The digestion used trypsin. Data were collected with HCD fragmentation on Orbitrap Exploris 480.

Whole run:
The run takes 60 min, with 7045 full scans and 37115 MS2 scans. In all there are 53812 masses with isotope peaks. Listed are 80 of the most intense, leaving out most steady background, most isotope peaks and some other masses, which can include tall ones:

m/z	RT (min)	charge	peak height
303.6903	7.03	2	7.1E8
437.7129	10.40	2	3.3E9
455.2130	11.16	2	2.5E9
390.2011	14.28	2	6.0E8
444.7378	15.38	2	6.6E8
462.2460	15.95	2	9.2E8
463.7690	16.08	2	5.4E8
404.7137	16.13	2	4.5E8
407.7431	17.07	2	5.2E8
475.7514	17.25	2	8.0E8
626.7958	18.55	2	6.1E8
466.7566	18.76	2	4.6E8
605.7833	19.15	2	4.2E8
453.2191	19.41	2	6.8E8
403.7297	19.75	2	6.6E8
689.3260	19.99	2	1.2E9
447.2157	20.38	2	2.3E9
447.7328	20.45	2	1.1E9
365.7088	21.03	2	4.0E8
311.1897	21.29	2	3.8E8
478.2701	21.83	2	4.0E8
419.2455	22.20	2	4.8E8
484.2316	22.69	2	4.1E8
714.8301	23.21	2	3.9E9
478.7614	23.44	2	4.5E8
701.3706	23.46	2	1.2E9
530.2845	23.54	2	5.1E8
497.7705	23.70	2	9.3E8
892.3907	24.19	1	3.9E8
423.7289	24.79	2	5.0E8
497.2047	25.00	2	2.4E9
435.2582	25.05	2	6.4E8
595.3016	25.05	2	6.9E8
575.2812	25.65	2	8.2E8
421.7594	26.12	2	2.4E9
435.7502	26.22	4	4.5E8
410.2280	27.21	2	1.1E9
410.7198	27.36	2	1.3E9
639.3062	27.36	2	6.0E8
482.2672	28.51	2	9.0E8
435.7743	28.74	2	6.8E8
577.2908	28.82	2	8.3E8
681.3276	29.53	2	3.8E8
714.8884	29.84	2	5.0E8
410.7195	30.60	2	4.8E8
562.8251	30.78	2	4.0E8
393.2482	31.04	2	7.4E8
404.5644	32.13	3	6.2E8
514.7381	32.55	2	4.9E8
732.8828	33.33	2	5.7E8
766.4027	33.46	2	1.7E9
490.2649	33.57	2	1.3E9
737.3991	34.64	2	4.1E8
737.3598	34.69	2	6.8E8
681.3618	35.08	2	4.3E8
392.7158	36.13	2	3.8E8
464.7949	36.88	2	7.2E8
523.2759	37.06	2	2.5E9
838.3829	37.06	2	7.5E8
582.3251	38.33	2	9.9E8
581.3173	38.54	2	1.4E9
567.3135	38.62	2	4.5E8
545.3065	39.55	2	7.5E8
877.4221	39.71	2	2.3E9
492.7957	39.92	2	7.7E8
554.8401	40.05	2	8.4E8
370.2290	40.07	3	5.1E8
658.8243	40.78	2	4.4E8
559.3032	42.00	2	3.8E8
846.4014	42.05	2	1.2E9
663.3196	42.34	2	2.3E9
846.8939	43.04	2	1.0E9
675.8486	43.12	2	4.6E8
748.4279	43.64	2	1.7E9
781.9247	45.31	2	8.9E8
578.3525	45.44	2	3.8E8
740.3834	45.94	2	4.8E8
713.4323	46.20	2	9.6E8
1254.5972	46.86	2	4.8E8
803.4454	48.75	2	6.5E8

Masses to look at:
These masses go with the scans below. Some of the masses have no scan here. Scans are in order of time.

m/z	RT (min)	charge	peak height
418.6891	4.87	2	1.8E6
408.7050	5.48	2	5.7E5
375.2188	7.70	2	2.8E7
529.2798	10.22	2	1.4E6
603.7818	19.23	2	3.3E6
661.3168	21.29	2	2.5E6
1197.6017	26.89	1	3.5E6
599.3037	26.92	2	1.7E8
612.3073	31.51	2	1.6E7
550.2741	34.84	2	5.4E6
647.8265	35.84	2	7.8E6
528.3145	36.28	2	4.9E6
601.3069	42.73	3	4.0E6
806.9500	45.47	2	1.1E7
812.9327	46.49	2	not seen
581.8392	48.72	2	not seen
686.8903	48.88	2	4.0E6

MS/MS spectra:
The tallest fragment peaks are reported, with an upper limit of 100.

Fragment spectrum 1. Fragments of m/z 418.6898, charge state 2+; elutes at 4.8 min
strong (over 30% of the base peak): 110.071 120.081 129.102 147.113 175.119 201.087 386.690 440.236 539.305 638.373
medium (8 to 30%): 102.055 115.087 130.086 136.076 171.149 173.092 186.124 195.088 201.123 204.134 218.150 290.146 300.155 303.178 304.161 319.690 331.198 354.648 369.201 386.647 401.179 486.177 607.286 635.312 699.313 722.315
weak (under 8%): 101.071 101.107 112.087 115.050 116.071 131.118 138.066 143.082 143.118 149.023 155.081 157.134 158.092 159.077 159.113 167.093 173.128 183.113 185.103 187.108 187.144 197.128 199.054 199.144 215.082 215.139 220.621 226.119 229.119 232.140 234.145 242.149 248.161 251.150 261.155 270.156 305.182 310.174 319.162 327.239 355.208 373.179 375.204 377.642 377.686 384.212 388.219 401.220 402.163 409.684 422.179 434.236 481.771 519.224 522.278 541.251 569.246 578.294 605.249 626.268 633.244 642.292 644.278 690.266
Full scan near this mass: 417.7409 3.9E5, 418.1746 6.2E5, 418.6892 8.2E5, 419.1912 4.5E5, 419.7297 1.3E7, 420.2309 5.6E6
Identified fragments: [(101.107, "immonium K"), (110.071, "immonium H"), (120.081, "immonium F"), (129.102, "y1-H2O"), (130.086, "y1-NH3"), (147.113, "y1"), (167.093, "a2"), (186.124, "y2-H2O"), (187.108, "y2-NH3"), (195.088, "b2"), (204.134, "y2"), (215.082, "b4++"), (386.690, "prec-CH4SO++"), (409.684, "prec-H2O++"), (422.179, "b5-CH4SO"), (486.177, "b5"), (569.246, "b6-CH4SO"), (578.294, "y6-CH4SO"), (605.249, "a6"), (626.268, "b7-CH4SO"), (633.244, "b6"), (635.312, "y7-CH4SO"), (642.292, "y6"), (690.266, "b7"), (699.313, "y7")]
Peptide candidates:
* HGSM[+15.9949]GFGK, confident, 99%

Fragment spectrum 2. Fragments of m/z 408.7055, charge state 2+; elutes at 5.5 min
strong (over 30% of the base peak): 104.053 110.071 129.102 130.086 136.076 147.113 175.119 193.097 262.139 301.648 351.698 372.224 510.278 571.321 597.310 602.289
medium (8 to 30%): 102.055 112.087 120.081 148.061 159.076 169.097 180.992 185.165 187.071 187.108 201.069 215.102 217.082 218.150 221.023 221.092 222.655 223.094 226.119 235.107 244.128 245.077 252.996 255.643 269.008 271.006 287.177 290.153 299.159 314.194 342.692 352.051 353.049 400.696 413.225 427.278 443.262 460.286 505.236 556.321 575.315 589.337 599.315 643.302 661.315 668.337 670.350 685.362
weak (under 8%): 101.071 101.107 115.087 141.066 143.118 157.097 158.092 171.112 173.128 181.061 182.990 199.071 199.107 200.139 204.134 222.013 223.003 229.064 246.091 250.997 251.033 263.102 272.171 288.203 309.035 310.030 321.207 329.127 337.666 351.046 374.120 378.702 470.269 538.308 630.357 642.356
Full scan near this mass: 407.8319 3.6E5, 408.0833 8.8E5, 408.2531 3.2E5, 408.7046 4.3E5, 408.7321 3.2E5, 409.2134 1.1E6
Identified fragments: [(101.107, "immonium K"), (104.053, "immonium M"), (129.102, "y1-H2O"), (130.086, "y1-NH3"), (147.113, "y1"), (200.139, "y2-H2O"), (218.150, "y2"), (229.064, "b2-NH3"), (246.091, "b2"), (372.224, "y4"), (443.262, "y5"), (571.321, "y7"), (668.337, "y8-NH3"), (685.362, "y8")]
Peptide candidates:
* MNGAAPGAK, confident, 99%

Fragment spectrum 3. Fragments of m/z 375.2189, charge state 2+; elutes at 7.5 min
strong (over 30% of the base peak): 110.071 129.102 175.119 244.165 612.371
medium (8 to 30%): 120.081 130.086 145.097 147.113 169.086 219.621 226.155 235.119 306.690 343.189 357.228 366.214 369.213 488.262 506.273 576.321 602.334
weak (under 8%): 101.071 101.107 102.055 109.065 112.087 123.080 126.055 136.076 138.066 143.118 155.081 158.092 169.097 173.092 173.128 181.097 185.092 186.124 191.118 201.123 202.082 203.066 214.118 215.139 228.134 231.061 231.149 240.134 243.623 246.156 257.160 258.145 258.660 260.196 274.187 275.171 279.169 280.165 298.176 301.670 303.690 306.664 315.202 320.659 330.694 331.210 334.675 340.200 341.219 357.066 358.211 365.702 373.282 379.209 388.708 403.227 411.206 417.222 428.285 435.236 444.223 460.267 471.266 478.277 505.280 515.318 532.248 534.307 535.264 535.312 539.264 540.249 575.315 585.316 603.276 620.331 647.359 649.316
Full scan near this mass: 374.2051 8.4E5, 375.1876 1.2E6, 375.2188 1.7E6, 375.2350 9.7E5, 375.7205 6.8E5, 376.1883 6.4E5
Identified fragments: [(101.107, "immonium K"), (110.071, "immonium H"), (129.102, "y1-H2O"), (130.086, "y1-NH3"), (147.113, "y1"), (169.097, "int(AP)"), (173.128, "int(SI-CO)"), (185.092, "int(PS)"), (201.123, "int(SI)"), (226.155, "y2-H2O"), (235.119, "b2"), (244.165, "y2"), (298.176, "y3-NH3"), (306.690, "y6++"), (315.202, "y3"), (366.214, "prec-H2O++"), (369.213, "int(PSIA)"), (417.222, "b4-H2O"), (428.285, "y4"), (435.236, "b4"), (478.277, "a5"), (488.262, "b5-H2O"), (506.273, "b5"), (515.318, "y5"), (585.316, "b6-H2O"), (612.371, "y6")]
Peptide candidates:
* HPSIAPK, confident, 99%

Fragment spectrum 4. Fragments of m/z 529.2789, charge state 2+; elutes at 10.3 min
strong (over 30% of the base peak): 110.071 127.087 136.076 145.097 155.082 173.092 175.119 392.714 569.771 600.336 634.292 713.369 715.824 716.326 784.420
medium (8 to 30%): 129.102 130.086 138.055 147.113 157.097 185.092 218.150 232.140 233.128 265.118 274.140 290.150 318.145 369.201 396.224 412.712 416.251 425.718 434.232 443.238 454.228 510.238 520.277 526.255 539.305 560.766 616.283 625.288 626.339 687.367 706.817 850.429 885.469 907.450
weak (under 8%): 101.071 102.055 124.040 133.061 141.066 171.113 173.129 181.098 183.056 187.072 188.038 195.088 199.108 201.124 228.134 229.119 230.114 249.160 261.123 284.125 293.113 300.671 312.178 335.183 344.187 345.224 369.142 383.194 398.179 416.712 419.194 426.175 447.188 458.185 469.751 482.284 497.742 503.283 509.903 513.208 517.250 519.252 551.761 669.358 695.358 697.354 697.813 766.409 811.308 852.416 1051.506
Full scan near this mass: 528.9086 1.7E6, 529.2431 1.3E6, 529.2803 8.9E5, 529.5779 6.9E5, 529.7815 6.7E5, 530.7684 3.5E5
Identified fragments: [(129.102, "y1-H2O"), (130.086, "y1-NH3"), (145.097, "a2"), (147.113, "y1"), (155.082, "b2-H2O"), (173.092, "b2"), (201.124, "y2-NH3"), (218.150, "y2"), (274.140, "b3"), (300.671, "y6++"), (335.183, "y7-H2O++"), (344.187, "y7++"), (383.194, "int(TPSP)"), (392.714, "y8++"), (416.251, "y4"), (434.232, "y9-H2O++"), (443.238, "y9++"), (454.228, "int(PSPTA)"), (469.751, "y10-H2O++"), (503.283, "y5"), (520.277, "prec-H2O++"), (600.336, "y6"), (669.358, "y7-H2O"), (687.367, "y7"), (766.409, "y8-H2O"), (784.420, "y8"), (885.469, "y9")]
Peptide candidates:
* TATPSPSPTAK, confident, 99%
Probable co-eluting peptide: GPYESGSGHSSGLGHR (3+), giving y1 175.119, y2 312.178, b3 318.145, y3 369.201, b4 447.188, y4 482.284, y5 539.305, y6 626.339, y7 713.369, y8 850.429, y9 907.450, y11 1051.506

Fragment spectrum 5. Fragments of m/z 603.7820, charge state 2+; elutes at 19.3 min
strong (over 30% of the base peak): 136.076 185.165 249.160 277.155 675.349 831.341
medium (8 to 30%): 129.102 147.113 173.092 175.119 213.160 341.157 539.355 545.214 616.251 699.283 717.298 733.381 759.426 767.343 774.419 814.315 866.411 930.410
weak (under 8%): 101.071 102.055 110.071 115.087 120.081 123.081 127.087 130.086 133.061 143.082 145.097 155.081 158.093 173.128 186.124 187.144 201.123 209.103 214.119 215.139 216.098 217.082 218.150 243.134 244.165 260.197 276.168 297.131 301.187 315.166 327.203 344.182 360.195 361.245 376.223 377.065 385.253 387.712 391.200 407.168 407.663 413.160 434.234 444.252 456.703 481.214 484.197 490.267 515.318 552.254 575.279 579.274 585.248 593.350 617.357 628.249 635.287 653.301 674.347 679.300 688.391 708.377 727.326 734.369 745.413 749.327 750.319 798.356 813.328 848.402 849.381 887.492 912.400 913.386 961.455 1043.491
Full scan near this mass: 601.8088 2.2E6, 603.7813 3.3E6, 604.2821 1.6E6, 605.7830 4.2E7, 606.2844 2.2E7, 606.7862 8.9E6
Identified fragments: [(110.071, "immonium H"), (133.061, "y1"), (136.076, "immonium Y"), (145.097, "int(TA-CO)"), (155.081, "int(TA-H2O)"), (173.092, "int(TA)"), (185.165, "int(LV-CO)"), (186.124, "int(VN-CO)"), (209.103, "int(HA)"), (213.160, "int(LV)"), (214.119, "int(VN)"), (216.098, "int(NT)"), (249.160, "a2"), (277.155, "b2"), (315.166, "int(VNT)"), (327.203, "int(LVN)"), (341.157, "y3"), (376.223, "b3"), (407.168, "y8-H2O++"), (407.663, "y8-NH3++"), (413.160, "int(AGM[+15.9949]H)"), (456.703, "y9-H2O++"), (481.214, "y5-CH4SO"), (490.267, "b4"), (545.214, "y5"), (552.254, "y6-CH4SO"), (616.251, "y6"), (653.301, "y7-CH4SO"), (699.283, "y7-H2O"), (717.298, "y7"), (767.343, "y8-CH4SO"), (813.328, "y8-H2O"), (814.315, "y8-NH3"), (831.341, "y8"), (848.402, "b8-H2O"), (849.381, "b8-NH3"), (866.411, "b8"), (912.400, "y9-H2O"), (913.386, "y9-NH3"), (930.410, "y9"), (1043.491, "y10")]
Peptide candidates:
* YLVNTAGM[+15.9949]HAN, confident, 99%

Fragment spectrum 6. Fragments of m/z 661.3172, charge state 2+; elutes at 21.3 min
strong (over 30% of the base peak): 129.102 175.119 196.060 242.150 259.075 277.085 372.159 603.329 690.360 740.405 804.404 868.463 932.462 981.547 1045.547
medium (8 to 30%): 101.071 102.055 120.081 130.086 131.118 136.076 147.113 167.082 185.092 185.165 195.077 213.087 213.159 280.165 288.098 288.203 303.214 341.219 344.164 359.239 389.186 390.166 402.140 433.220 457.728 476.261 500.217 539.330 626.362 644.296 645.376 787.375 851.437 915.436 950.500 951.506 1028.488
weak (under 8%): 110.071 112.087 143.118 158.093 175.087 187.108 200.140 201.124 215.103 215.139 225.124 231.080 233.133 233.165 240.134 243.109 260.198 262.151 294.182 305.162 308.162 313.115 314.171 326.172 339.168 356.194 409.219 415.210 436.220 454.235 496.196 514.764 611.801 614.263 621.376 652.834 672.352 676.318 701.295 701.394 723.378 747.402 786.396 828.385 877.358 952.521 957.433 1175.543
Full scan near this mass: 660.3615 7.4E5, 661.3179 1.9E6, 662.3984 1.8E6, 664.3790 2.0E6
Identified fragments: [(101.071, "immonium Q"), (102.055, "a1"), (112.087, "immonium R-NH3"), (158.093, "y1-NH3"), (167.082, "int(SP-H2O)"), (175.119, "y1"), (185.092, "int(SP)"), (213.087, "b2-CH4SO"), (242.150, "int(LQ)"), (243.109, "int(QN)"), (259.075, "b2-H2O"), (277.085, "b2"), (288.203, "y2"), (326.172, "b3-CH4SO"), (356.194, "int(LQN)"), (359.239, "y3"), (372.159, "b3-H2O"), (389.186, "int(M[+15.9949]LQ)"), (390.166, "b3"), (457.728, "y8-H2O++"), (500.217, "b4-H2O"), (514.764, "y9-NH3++"), (539.330, "y5-CH4SO"), (603.329, "y5"), (614.263, "b5-H2O"), (626.362, "y6-CH4SO"), (672.352, "y6-H2O"), (690.360, "y6"), (701.295, "b6-H2O"), (740.405, "y7-CH4SO"), (786.396, "y7-H2O"), (787.375, "y7-NH3"), (804.404, "y7"), (868.463, "y8-CH4SO"), (915.436, "y8-NH3"), (932.462, "y8"), (981.547, "y9-CH4SO"), (1045.547, "y9")]
Peptide candidates:
* EM[+15.9949]LQNSPM[+15.9949]ALR, confident, 99%

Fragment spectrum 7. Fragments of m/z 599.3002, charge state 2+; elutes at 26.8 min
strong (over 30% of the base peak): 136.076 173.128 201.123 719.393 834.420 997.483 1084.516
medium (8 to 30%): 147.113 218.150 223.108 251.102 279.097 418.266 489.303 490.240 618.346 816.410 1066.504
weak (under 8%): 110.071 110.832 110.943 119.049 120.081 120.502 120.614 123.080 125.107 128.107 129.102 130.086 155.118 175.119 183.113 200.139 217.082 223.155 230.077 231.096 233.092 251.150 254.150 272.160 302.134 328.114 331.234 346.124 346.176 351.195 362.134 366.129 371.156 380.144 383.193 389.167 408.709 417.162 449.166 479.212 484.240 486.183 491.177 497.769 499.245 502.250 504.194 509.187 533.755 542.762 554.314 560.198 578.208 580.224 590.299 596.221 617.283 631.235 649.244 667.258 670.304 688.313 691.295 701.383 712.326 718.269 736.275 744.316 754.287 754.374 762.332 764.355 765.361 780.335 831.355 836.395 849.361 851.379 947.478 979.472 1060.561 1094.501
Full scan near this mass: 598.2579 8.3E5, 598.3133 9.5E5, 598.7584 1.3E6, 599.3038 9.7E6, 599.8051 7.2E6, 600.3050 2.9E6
Identified fragments: [(129.102, "y1-H2O"), (130.086, "y1-NH3"), (136.076, "immonium Y"), (147.113, "y1"), (173.128, "a2"), (183.113, "b2-H2O"), (200.139, "y2-H2O"), (201.123, "b2"), (217.082, "int(DT)"), (218.150, "y2"), (223.108, "int(SY-CO)"), (231.096, "int(TE)"), (233.092, "int(SY-H2O)"), (251.102, "int(SY)"), (254.150, "int(ASI-H2O)"), (272.160, "int(ASI)"), (279.097, "int(YD)"), (302.134, "int(TEA)"), (328.114, "int(DTE-H2O)"), (331.234, "y3"), (346.124, "int(DTE)"), (346.176, "b3-H2O"), (351.195, "y7-H2O++"), (362.134, "int(YDT-H2O)"), (366.129, "int(SYD)"), (380.144, "int(YDT)"), (389.167, "int(TEAS)"), (408.709, "y8-H2O++"), (417.162, "int(DTEA)"), (418.266, "y4"), (479.212, "b4"), (489.303, "y5"), (490.240, "y9-H2O++"), (499.245, "y9++"), (509.187, "int(YDTE)"), (533.755, "y10-H2O++"), (542.762, "y10++"), (590.299, "prec-H2O++"), (618.346, "y6"), (691.295, "b6-H2O"), (701.383, "y7-H2O"), (719.393, "y7"), (762.332, "b7-H2O"), (780.335, "b7"), (816.410, "y8-H2O"), (834.420, "y8"), (849.361, "b8-H2O"), (979.472, "y9-H2O"), (997.483, "y9"), (1066.504, "y10-H2O"), (1084.516, "y10")]
Peptide candidates:
* LSYDTEASIAK, fairly confident, 90%

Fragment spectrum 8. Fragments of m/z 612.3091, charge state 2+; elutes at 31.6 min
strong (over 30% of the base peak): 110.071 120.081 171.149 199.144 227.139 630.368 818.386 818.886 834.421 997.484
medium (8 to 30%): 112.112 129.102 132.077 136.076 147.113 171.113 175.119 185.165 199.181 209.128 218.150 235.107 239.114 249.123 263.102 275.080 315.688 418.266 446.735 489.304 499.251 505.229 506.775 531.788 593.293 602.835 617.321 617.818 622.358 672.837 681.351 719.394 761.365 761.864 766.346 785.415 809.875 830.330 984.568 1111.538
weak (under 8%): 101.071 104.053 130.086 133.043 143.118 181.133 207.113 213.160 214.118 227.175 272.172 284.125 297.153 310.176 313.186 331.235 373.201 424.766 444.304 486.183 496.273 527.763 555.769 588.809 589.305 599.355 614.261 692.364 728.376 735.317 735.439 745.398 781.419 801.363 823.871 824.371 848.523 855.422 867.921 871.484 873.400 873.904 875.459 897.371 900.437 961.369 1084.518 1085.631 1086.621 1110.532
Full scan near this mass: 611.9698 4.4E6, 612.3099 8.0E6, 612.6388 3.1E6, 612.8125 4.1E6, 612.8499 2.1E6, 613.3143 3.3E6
Compared with scan 7, the neutral mass is about 26.02 Da heavier. Shared peaks include that scan's y3, y4, y5, y7, y8, y9, y9++ and y10. Shifted by that mass: that scan's b2 to 227.139, b4 to 505.229.
Identified fragments: [(112.112, "a1"), (129.102, "y1-H2O"), (130.086, "y1-NH3"), (136.076, "immonium Y"), (147.113, "y1"), (199.144, "a2"), (209.128, "b2-H2O"), (218.150, "y2"), (227.139, "b2"), (331.235, "y3"), (418.266, "y4"), (489.304, "y5"), (499.251, "y9++"), (505.229, "b4"), (719.394, "y7"), (735.317, "b6"), (834.421, "y8"), (997.484, "y9"), (1084.518, "y10")]
Peptide candidates:
* [+26.0157]-LSYDTEASIAK, tentative, 60%

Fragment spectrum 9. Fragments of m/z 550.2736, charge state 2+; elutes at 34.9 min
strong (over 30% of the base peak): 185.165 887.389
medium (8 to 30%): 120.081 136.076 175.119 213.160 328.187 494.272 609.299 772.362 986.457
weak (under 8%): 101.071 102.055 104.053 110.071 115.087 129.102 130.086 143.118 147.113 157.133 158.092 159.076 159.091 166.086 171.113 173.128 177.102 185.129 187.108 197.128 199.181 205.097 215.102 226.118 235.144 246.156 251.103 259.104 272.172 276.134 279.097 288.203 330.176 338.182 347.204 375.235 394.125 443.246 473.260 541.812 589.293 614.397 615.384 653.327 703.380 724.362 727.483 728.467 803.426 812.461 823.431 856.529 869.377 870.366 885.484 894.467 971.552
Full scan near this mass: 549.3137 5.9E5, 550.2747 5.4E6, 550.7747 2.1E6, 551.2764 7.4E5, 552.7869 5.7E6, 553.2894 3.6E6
Identified fragments: [(120.081, "immonium F"), (136.076, "immonium Y"), (158.092, "y1-NH3"), (175.119, "y1"), (185.165, "a2"), (187.108, "int(VD-CO)"), (213.160, "b2"), (215.102, "int(VD)"), (246.156, "y2"), (251.103, "int(DY-CO)"), (279.097, "int(DY)"), (328.187, "b3"), (330.176, "y3-NH3"), (347.204, "y3"), (394.125, "int(DYD)"), (494.272, "y4"), (609.299, "y5"), (772.362, "y6"), (869.377, "y7-H2O"), (870.366, "y7-NH3"), (887.389, "y7"), (986.457, "y8")]
Peptide candidates:
* LVDYDFTAR, confident, 99%

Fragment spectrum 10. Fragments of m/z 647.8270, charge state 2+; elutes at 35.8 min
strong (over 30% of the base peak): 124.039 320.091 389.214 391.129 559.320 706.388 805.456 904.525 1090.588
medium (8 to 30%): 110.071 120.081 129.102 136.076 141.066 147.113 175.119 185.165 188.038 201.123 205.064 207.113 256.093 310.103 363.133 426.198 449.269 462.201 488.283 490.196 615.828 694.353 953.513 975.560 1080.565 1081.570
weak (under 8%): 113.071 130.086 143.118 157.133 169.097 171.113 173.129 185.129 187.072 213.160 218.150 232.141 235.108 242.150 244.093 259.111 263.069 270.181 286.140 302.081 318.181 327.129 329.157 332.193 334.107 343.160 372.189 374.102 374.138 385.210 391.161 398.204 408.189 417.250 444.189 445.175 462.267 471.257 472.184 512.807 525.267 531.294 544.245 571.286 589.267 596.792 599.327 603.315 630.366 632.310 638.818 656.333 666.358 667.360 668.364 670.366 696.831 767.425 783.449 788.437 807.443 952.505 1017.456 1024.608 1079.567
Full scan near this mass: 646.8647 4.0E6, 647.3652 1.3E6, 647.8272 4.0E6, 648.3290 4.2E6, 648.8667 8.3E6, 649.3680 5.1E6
Identified fragments: [(120.081, "immonium F"), (129.102, "y1-H2O"), (130.086, "y1-NH3"), (141.066, "b2-CH4SO"), (143.118, "int(AV-CO)"), (147.113, "y1"), (171.113, "int(AV)"), (187.072, "int(DA)"), (201.123, "y2-NH3"), (205.064, "b2"), (218.150, "y2"), (256.093, "b3-CH4SO"), (263.069, "int(M[+15.9949]D)"), (270.181, "int(AVV)"), (286.140, "int(DAV)"), (302.081, "b3-H2O"), (318.181, "int(VFA)"), (320.091, "b3"), (327.129, "b4-CH4SO"), (332.193, "y3"), (334.107, "int(M[+15.9949]DA)"), (363.133, "a4"), (372.189, "y4-NH3"), (385.210, "int(DAVV)"), (389.214, "y4"), (391.129, "b4"), (417.250, "int(AVVF)"), (426.198, "b5-CH4SO"), (462.201, "a5"), (471.257, "y5-NH3"), (472.184, "b5-H2O"), (488.283, "y5"), (490.196, "b5"), (525.267, "b6-CH4SO"), (559.320, "y6"), (589.267, "b6"), (615.828, "prec-CH4SO++"), (638.818, "prec-H2O++"), (706.388, "y7"), (788.437, "y8-NH3"), (805.456, "y8"), (904.525, "y9"), (975.560, "y10"), (1090.588, "y11")]
Peptide candidates:
* GM[+15.9949]DAVVFAVGNAK, confident, 99%

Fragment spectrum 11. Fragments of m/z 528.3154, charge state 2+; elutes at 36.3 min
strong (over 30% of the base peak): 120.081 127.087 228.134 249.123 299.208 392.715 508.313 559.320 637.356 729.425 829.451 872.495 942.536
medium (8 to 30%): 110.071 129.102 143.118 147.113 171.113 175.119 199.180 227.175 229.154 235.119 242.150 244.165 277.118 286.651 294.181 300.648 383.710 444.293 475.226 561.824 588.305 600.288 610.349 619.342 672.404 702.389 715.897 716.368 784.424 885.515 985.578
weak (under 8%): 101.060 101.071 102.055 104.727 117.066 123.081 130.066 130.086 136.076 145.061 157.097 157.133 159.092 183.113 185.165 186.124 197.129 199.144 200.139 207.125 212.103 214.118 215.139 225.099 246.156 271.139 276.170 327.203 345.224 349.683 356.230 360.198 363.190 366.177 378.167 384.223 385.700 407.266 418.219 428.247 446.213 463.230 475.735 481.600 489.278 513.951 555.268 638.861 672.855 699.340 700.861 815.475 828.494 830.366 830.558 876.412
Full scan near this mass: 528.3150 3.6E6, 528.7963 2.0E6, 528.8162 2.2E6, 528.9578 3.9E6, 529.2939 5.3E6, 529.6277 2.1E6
Identified fragments: [(143.118, "a2"), (171.113, "b2"), (175.119, "y1"), (200.139, "a3"), (214.118, "int(GGV)"), (228.134, "b3"), (246.156, "y2"), (271.139, "int(GGVG)"), (299.208, "a4"), (327.203, "b4"), (345.224, "y3"), (356.230, "a5"), (384.223, "b5"), (444.293, "y4"), (559.320, "y5"), (672.404, "y6"), (729.425, "y7"), (828.494, "y8"), (885.515, "y9"), (942.536, "y10")]
Peptide candidates:
* IGGVGIDVVAR, confident, 99%

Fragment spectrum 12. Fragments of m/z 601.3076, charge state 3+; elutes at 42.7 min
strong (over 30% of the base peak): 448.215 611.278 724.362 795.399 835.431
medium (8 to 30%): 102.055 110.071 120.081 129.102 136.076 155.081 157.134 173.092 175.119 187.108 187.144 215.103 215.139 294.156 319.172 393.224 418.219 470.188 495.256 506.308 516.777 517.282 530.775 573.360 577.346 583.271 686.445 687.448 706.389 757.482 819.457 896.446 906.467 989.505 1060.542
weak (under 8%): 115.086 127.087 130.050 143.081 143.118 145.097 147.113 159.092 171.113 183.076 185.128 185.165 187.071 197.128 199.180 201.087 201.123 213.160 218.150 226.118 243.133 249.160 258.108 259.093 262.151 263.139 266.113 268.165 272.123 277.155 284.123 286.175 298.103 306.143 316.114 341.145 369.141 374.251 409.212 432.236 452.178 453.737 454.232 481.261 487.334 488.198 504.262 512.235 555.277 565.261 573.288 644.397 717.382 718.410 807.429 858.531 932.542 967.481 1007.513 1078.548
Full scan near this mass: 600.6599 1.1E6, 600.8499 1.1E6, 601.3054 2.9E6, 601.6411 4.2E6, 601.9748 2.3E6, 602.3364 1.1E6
Identified fragments: [(102.055, "immonium E"), (110.071, "immonium H"), (129.102, "a2"), (136.076, "immonium Y"), (145.097, "int(AT-CO)"), (155.081, "int(AT-H2O)"), (157.134, "int(LA-CO)"), (173.092, "int(AT)"), (175.119, "y1"), (183.076, "int(AE-H2O)"), (185.128, "int(LA)"), (185.165, "int(VL-CO)"), (187.071, "int(EG)"), (201.087, "int(AE)"), (213.160, "int(VL)"), (249.160, "int(LY-CO)"), (259.093, "int(EE)"), (262.151, "y2"), (268.165, "int(TAL-H2O)"), (277.155, "int(LY)"), (286.175, "int(TAL)"), (294.156, "b3"), (306.143, "y5++"), (319.172, "y3"), (393.224, "b4"), (409.212, "b8-H2O++"), (418.219, "b8++"), (448.215, "y4"), (453.737, "b9++"), (495.256, "b10-H2O++"), (504.262, "b10++"), (506.308, "b5"), (530.775, "b11-H2O++"), (577.346, "b6"), (611.278, "y5"), (706.389, "b7"), (724.362, "y6"), (795.399, "y7"), (835.431, "b8"), (896.446, "y8"), (906.467, "b9"), (967.481, "y9"), (989.505, "b10-H2O"), (1007.513, "b10"), (1060.542, "b11-H2O"), (1078.548, "b11")]
Peptide candidates:
* GVHVLAEEATALYEGSR, confident, 99%

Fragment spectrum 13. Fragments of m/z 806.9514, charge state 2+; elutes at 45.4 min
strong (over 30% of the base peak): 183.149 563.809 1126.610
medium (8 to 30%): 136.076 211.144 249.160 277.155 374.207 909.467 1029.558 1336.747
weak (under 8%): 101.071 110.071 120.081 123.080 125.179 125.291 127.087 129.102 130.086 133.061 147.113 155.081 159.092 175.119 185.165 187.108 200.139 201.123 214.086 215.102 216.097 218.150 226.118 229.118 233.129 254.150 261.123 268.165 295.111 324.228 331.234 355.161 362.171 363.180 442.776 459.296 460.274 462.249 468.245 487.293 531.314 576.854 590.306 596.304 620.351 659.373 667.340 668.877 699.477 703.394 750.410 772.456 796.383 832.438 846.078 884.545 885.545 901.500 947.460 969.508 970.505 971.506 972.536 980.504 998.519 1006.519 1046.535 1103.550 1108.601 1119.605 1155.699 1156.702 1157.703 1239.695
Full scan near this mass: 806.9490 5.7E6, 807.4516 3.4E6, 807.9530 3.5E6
Identified fragments: [(101.071, "immonium Q"), (127.087, "int(PG-CO)"), (129.102, "y1-H2O"), (130.086, "y1-NH3"), (136.076, "immonium Y"), (147.113, "y1"), (155.081, "int(PG)"), (183.149, "int(PL-CO)"), (200.139, "y2-H2O"), (201.123, "y2-NH3"), (211.144, "int(PL)"), (218.150, "y2"), (226.118, "int(PGA)"), (233.129, "int(YP-CO)"), (249.160, "a2"), (261.123, "int(YP)"), (268.165, "int(LPG)"), (277.155, "b2"), (331.234, "y3"), (355.161, "int(PGAE)"), (374.207, "b3"), (459.296, "a4"), (460.274, "y4"), (468.245, "int(PGAEL)"), (487.293, "b4"), (531.314, "y5"), (563.809, "y11++"), (596.304, "int(PGAELQ)"), (620.351, "y12++"), (659.373, "y6"), (668.877, "y13++"), (750.410, "y14++"), (772.456, "y7"), (901.500, "y8"), (972.536, "y9"), (1029.558, "y10"), (1108.601, "y11-H2O"), (1126.610, "y11"), (1239.695, "y12"), (1336.747, "y13")]
Peptide candidates:
* LYPLPGAELQAEIAK, confident, 99%

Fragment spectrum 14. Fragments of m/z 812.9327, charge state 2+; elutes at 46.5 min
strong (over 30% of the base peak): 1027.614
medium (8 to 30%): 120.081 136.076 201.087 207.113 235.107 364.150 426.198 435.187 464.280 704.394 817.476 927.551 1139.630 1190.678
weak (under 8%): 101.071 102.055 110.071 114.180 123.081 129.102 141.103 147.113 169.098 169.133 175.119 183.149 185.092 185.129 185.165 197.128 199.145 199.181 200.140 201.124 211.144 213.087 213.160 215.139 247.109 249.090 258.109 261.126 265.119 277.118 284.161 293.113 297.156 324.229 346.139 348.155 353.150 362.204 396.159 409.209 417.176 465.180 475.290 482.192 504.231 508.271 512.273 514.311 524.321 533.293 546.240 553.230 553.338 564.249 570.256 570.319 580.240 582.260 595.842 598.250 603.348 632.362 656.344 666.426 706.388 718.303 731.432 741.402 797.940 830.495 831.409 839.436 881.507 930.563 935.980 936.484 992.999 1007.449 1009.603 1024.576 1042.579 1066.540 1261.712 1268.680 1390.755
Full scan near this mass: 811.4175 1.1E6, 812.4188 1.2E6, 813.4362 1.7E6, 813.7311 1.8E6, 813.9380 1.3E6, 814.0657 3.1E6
Identified fragments: [(101.071, "immonium Q"), (102.055, "immonium E"), (120.081, "immonium F"), (129.102, "y1-H2O"), (136.076, "immonium Y"), (147.113, "y1"), (183.149, "int(PI-CO)"), (197.128, "int(IT-H2O)"), (200.140, "y2-H2O"), (201.087, "int(EA)"), (201.124, "y2-NH3"), (207.113, "a2"), (211.144, "int(PI)"), (215.139, "int(IT)"), (235.107, "b2"), (277.118, "int(FE)"), (324.229, "int(PII)"), (346.139, "b3-H2O"), (348.155, "int(FEA)"), (362.204, "y4"), (364.150, "b3"), (417.176, "b4-H2O"), (435.187, "b4"), (475.290, "y5"), (514.311, "y10++"), (553.338, "int(PIITQ)"), (570.256, "a5"), (580.240, "b5-H2O"), (595.842, "y11++"), (598.250, "b5"), (603.348, "y6"), (704.394, "y7"), (817.476, "y8"), (930.563, "y9"), (1009.603, "y10-H2O"), (1027.614, "y10"), (1190.678, "y11"), (1261.712, "y12"), (1390.755, "y13")]
Peptide candidates:
* SFEAYPIITQISGAK, confident, 99%

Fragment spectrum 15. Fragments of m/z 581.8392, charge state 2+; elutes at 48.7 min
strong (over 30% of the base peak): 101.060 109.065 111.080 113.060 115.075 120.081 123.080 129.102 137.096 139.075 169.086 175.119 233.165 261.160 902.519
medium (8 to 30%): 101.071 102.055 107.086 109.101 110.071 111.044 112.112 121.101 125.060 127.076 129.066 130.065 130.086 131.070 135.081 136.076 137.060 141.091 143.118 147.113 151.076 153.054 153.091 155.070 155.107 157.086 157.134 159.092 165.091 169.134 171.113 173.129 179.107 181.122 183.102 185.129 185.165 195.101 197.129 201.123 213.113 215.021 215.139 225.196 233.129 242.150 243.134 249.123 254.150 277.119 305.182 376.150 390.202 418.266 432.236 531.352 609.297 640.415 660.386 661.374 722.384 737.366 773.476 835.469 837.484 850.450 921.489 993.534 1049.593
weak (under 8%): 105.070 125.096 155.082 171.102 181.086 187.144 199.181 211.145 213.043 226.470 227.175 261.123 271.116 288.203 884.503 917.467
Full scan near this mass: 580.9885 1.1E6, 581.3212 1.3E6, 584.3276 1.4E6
Identified fragments: [(102.055, "immonium E"), (120.081, "immonium F"), (129.102, "y1-H2O"), (130.086, "y1-NH3"), (147.113, "y1"), (233.165, "a2"), (261.160, "b2"), (305.182, "y3"), (390.202, "b3"), (418.266, "y4"), (531.352, "y5"), (660.386, "y6"), (773.476, "y7"), (884.503, "y8-H2O"), (902.519, "y8"), (1049.593, "y9")]
Peptide candidates:
* IFELEILTGK, confident, 99%

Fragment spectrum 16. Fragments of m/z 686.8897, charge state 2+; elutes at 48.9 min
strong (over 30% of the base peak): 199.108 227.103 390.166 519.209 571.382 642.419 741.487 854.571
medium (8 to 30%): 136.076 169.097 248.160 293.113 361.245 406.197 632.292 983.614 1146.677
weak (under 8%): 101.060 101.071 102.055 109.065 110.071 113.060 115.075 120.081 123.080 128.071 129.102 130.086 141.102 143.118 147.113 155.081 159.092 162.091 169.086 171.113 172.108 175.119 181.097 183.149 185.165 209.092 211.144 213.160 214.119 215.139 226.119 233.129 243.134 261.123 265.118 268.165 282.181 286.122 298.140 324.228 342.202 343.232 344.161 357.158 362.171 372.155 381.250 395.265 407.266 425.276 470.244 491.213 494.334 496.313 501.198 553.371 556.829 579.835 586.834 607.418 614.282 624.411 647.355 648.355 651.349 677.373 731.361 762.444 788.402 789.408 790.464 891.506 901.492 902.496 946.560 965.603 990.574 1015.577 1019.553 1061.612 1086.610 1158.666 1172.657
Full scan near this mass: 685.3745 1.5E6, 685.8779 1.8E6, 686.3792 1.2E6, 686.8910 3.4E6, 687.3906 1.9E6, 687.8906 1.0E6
Identified fragments: [(102.055, "immonium E"), (128.071, "a1"), (129.102, "y1-H2O"), (130.086, "y1-NH3"), (136.076, "immonium Y"), (141.102, "int(AP-CO)"), (143.118, "int(VA-CO)"), (147.113, "y1"), (169.097, "int(AP)"), (171.113, "int(VA)"), (183.149, "int(PI-CO)"), (185.165, "int(LV-CO)"), (199.108, "a2"), (209.092, "b2-H2O"), (211.144, "int(PI)"), (213.160, "int(LV)"), (215.139, "int(LT)"), (227.103, "b2"), (243.134, "int(EL)"), (248.160, "y2"), (265.118, "int(YE-CO)"), (268.165, "int(VAP)"), (282.181, "int(API)"), (293.113, "int(YE)"), (324.228, "int(PIL)"), (342.202, "int(ELV)"), (343.232, "y3-H2O"), (361.245, "y3"), (362.171, "a3"), (372.155, "b3-H2O"), (381.250, "int(LVAP)"), (390.166, "b3"), (395.265, "int(APIL)"), (406.197, "int(YEL)"), (425.276, "int(PILT)"), (491.213, "a4"), (501.198, "b4-H2O"), (519.209, "b4"), (553.371, "y5-H2O"), (571.382, "y5"), (614.282, "b5-H2O"), (624.411, "y6-H2O"), (632.292, "b5"), (642.419, "y6"), (731.361, "b6"), (741.487, "y7"), (854.571, "y8"), (965.603, "y9-H2O"), (983.614, "y9"), (1146.677, "y10")]
Peptide candidates:
* [+26.0157]-EAYELVAPILTK, fairly confident, 85%

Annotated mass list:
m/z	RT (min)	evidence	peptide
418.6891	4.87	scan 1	HGSM[+15.9949]GFGK
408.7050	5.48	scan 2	MNGAAPGAK
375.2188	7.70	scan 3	HPSIAPK
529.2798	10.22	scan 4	TATPSPSPTAK
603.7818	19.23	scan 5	YLVNTAGM[+15.9949]HAN
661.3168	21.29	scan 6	EM[+15.9949]LQNSPM[+15.9949]ALR
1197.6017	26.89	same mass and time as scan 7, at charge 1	LSYDTEASIAK
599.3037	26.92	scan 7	LSYDTEASIAK
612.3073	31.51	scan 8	[+26.0157]-LSYDTEASIAK (uncertain)
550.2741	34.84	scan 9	LVDYDFTAR
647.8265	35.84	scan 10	GM[+15.9949]DAVVFAVGNAK
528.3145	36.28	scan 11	IGGVGIDVVAR
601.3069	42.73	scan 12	GVHVLAEEATALYEGSR
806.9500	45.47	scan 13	LYPLPGAELQAEIAK
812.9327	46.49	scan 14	SFEAYPIITQISGAK
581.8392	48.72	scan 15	IFELEILTGK
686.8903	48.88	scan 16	[+26.0157]-EAYELVAPILTK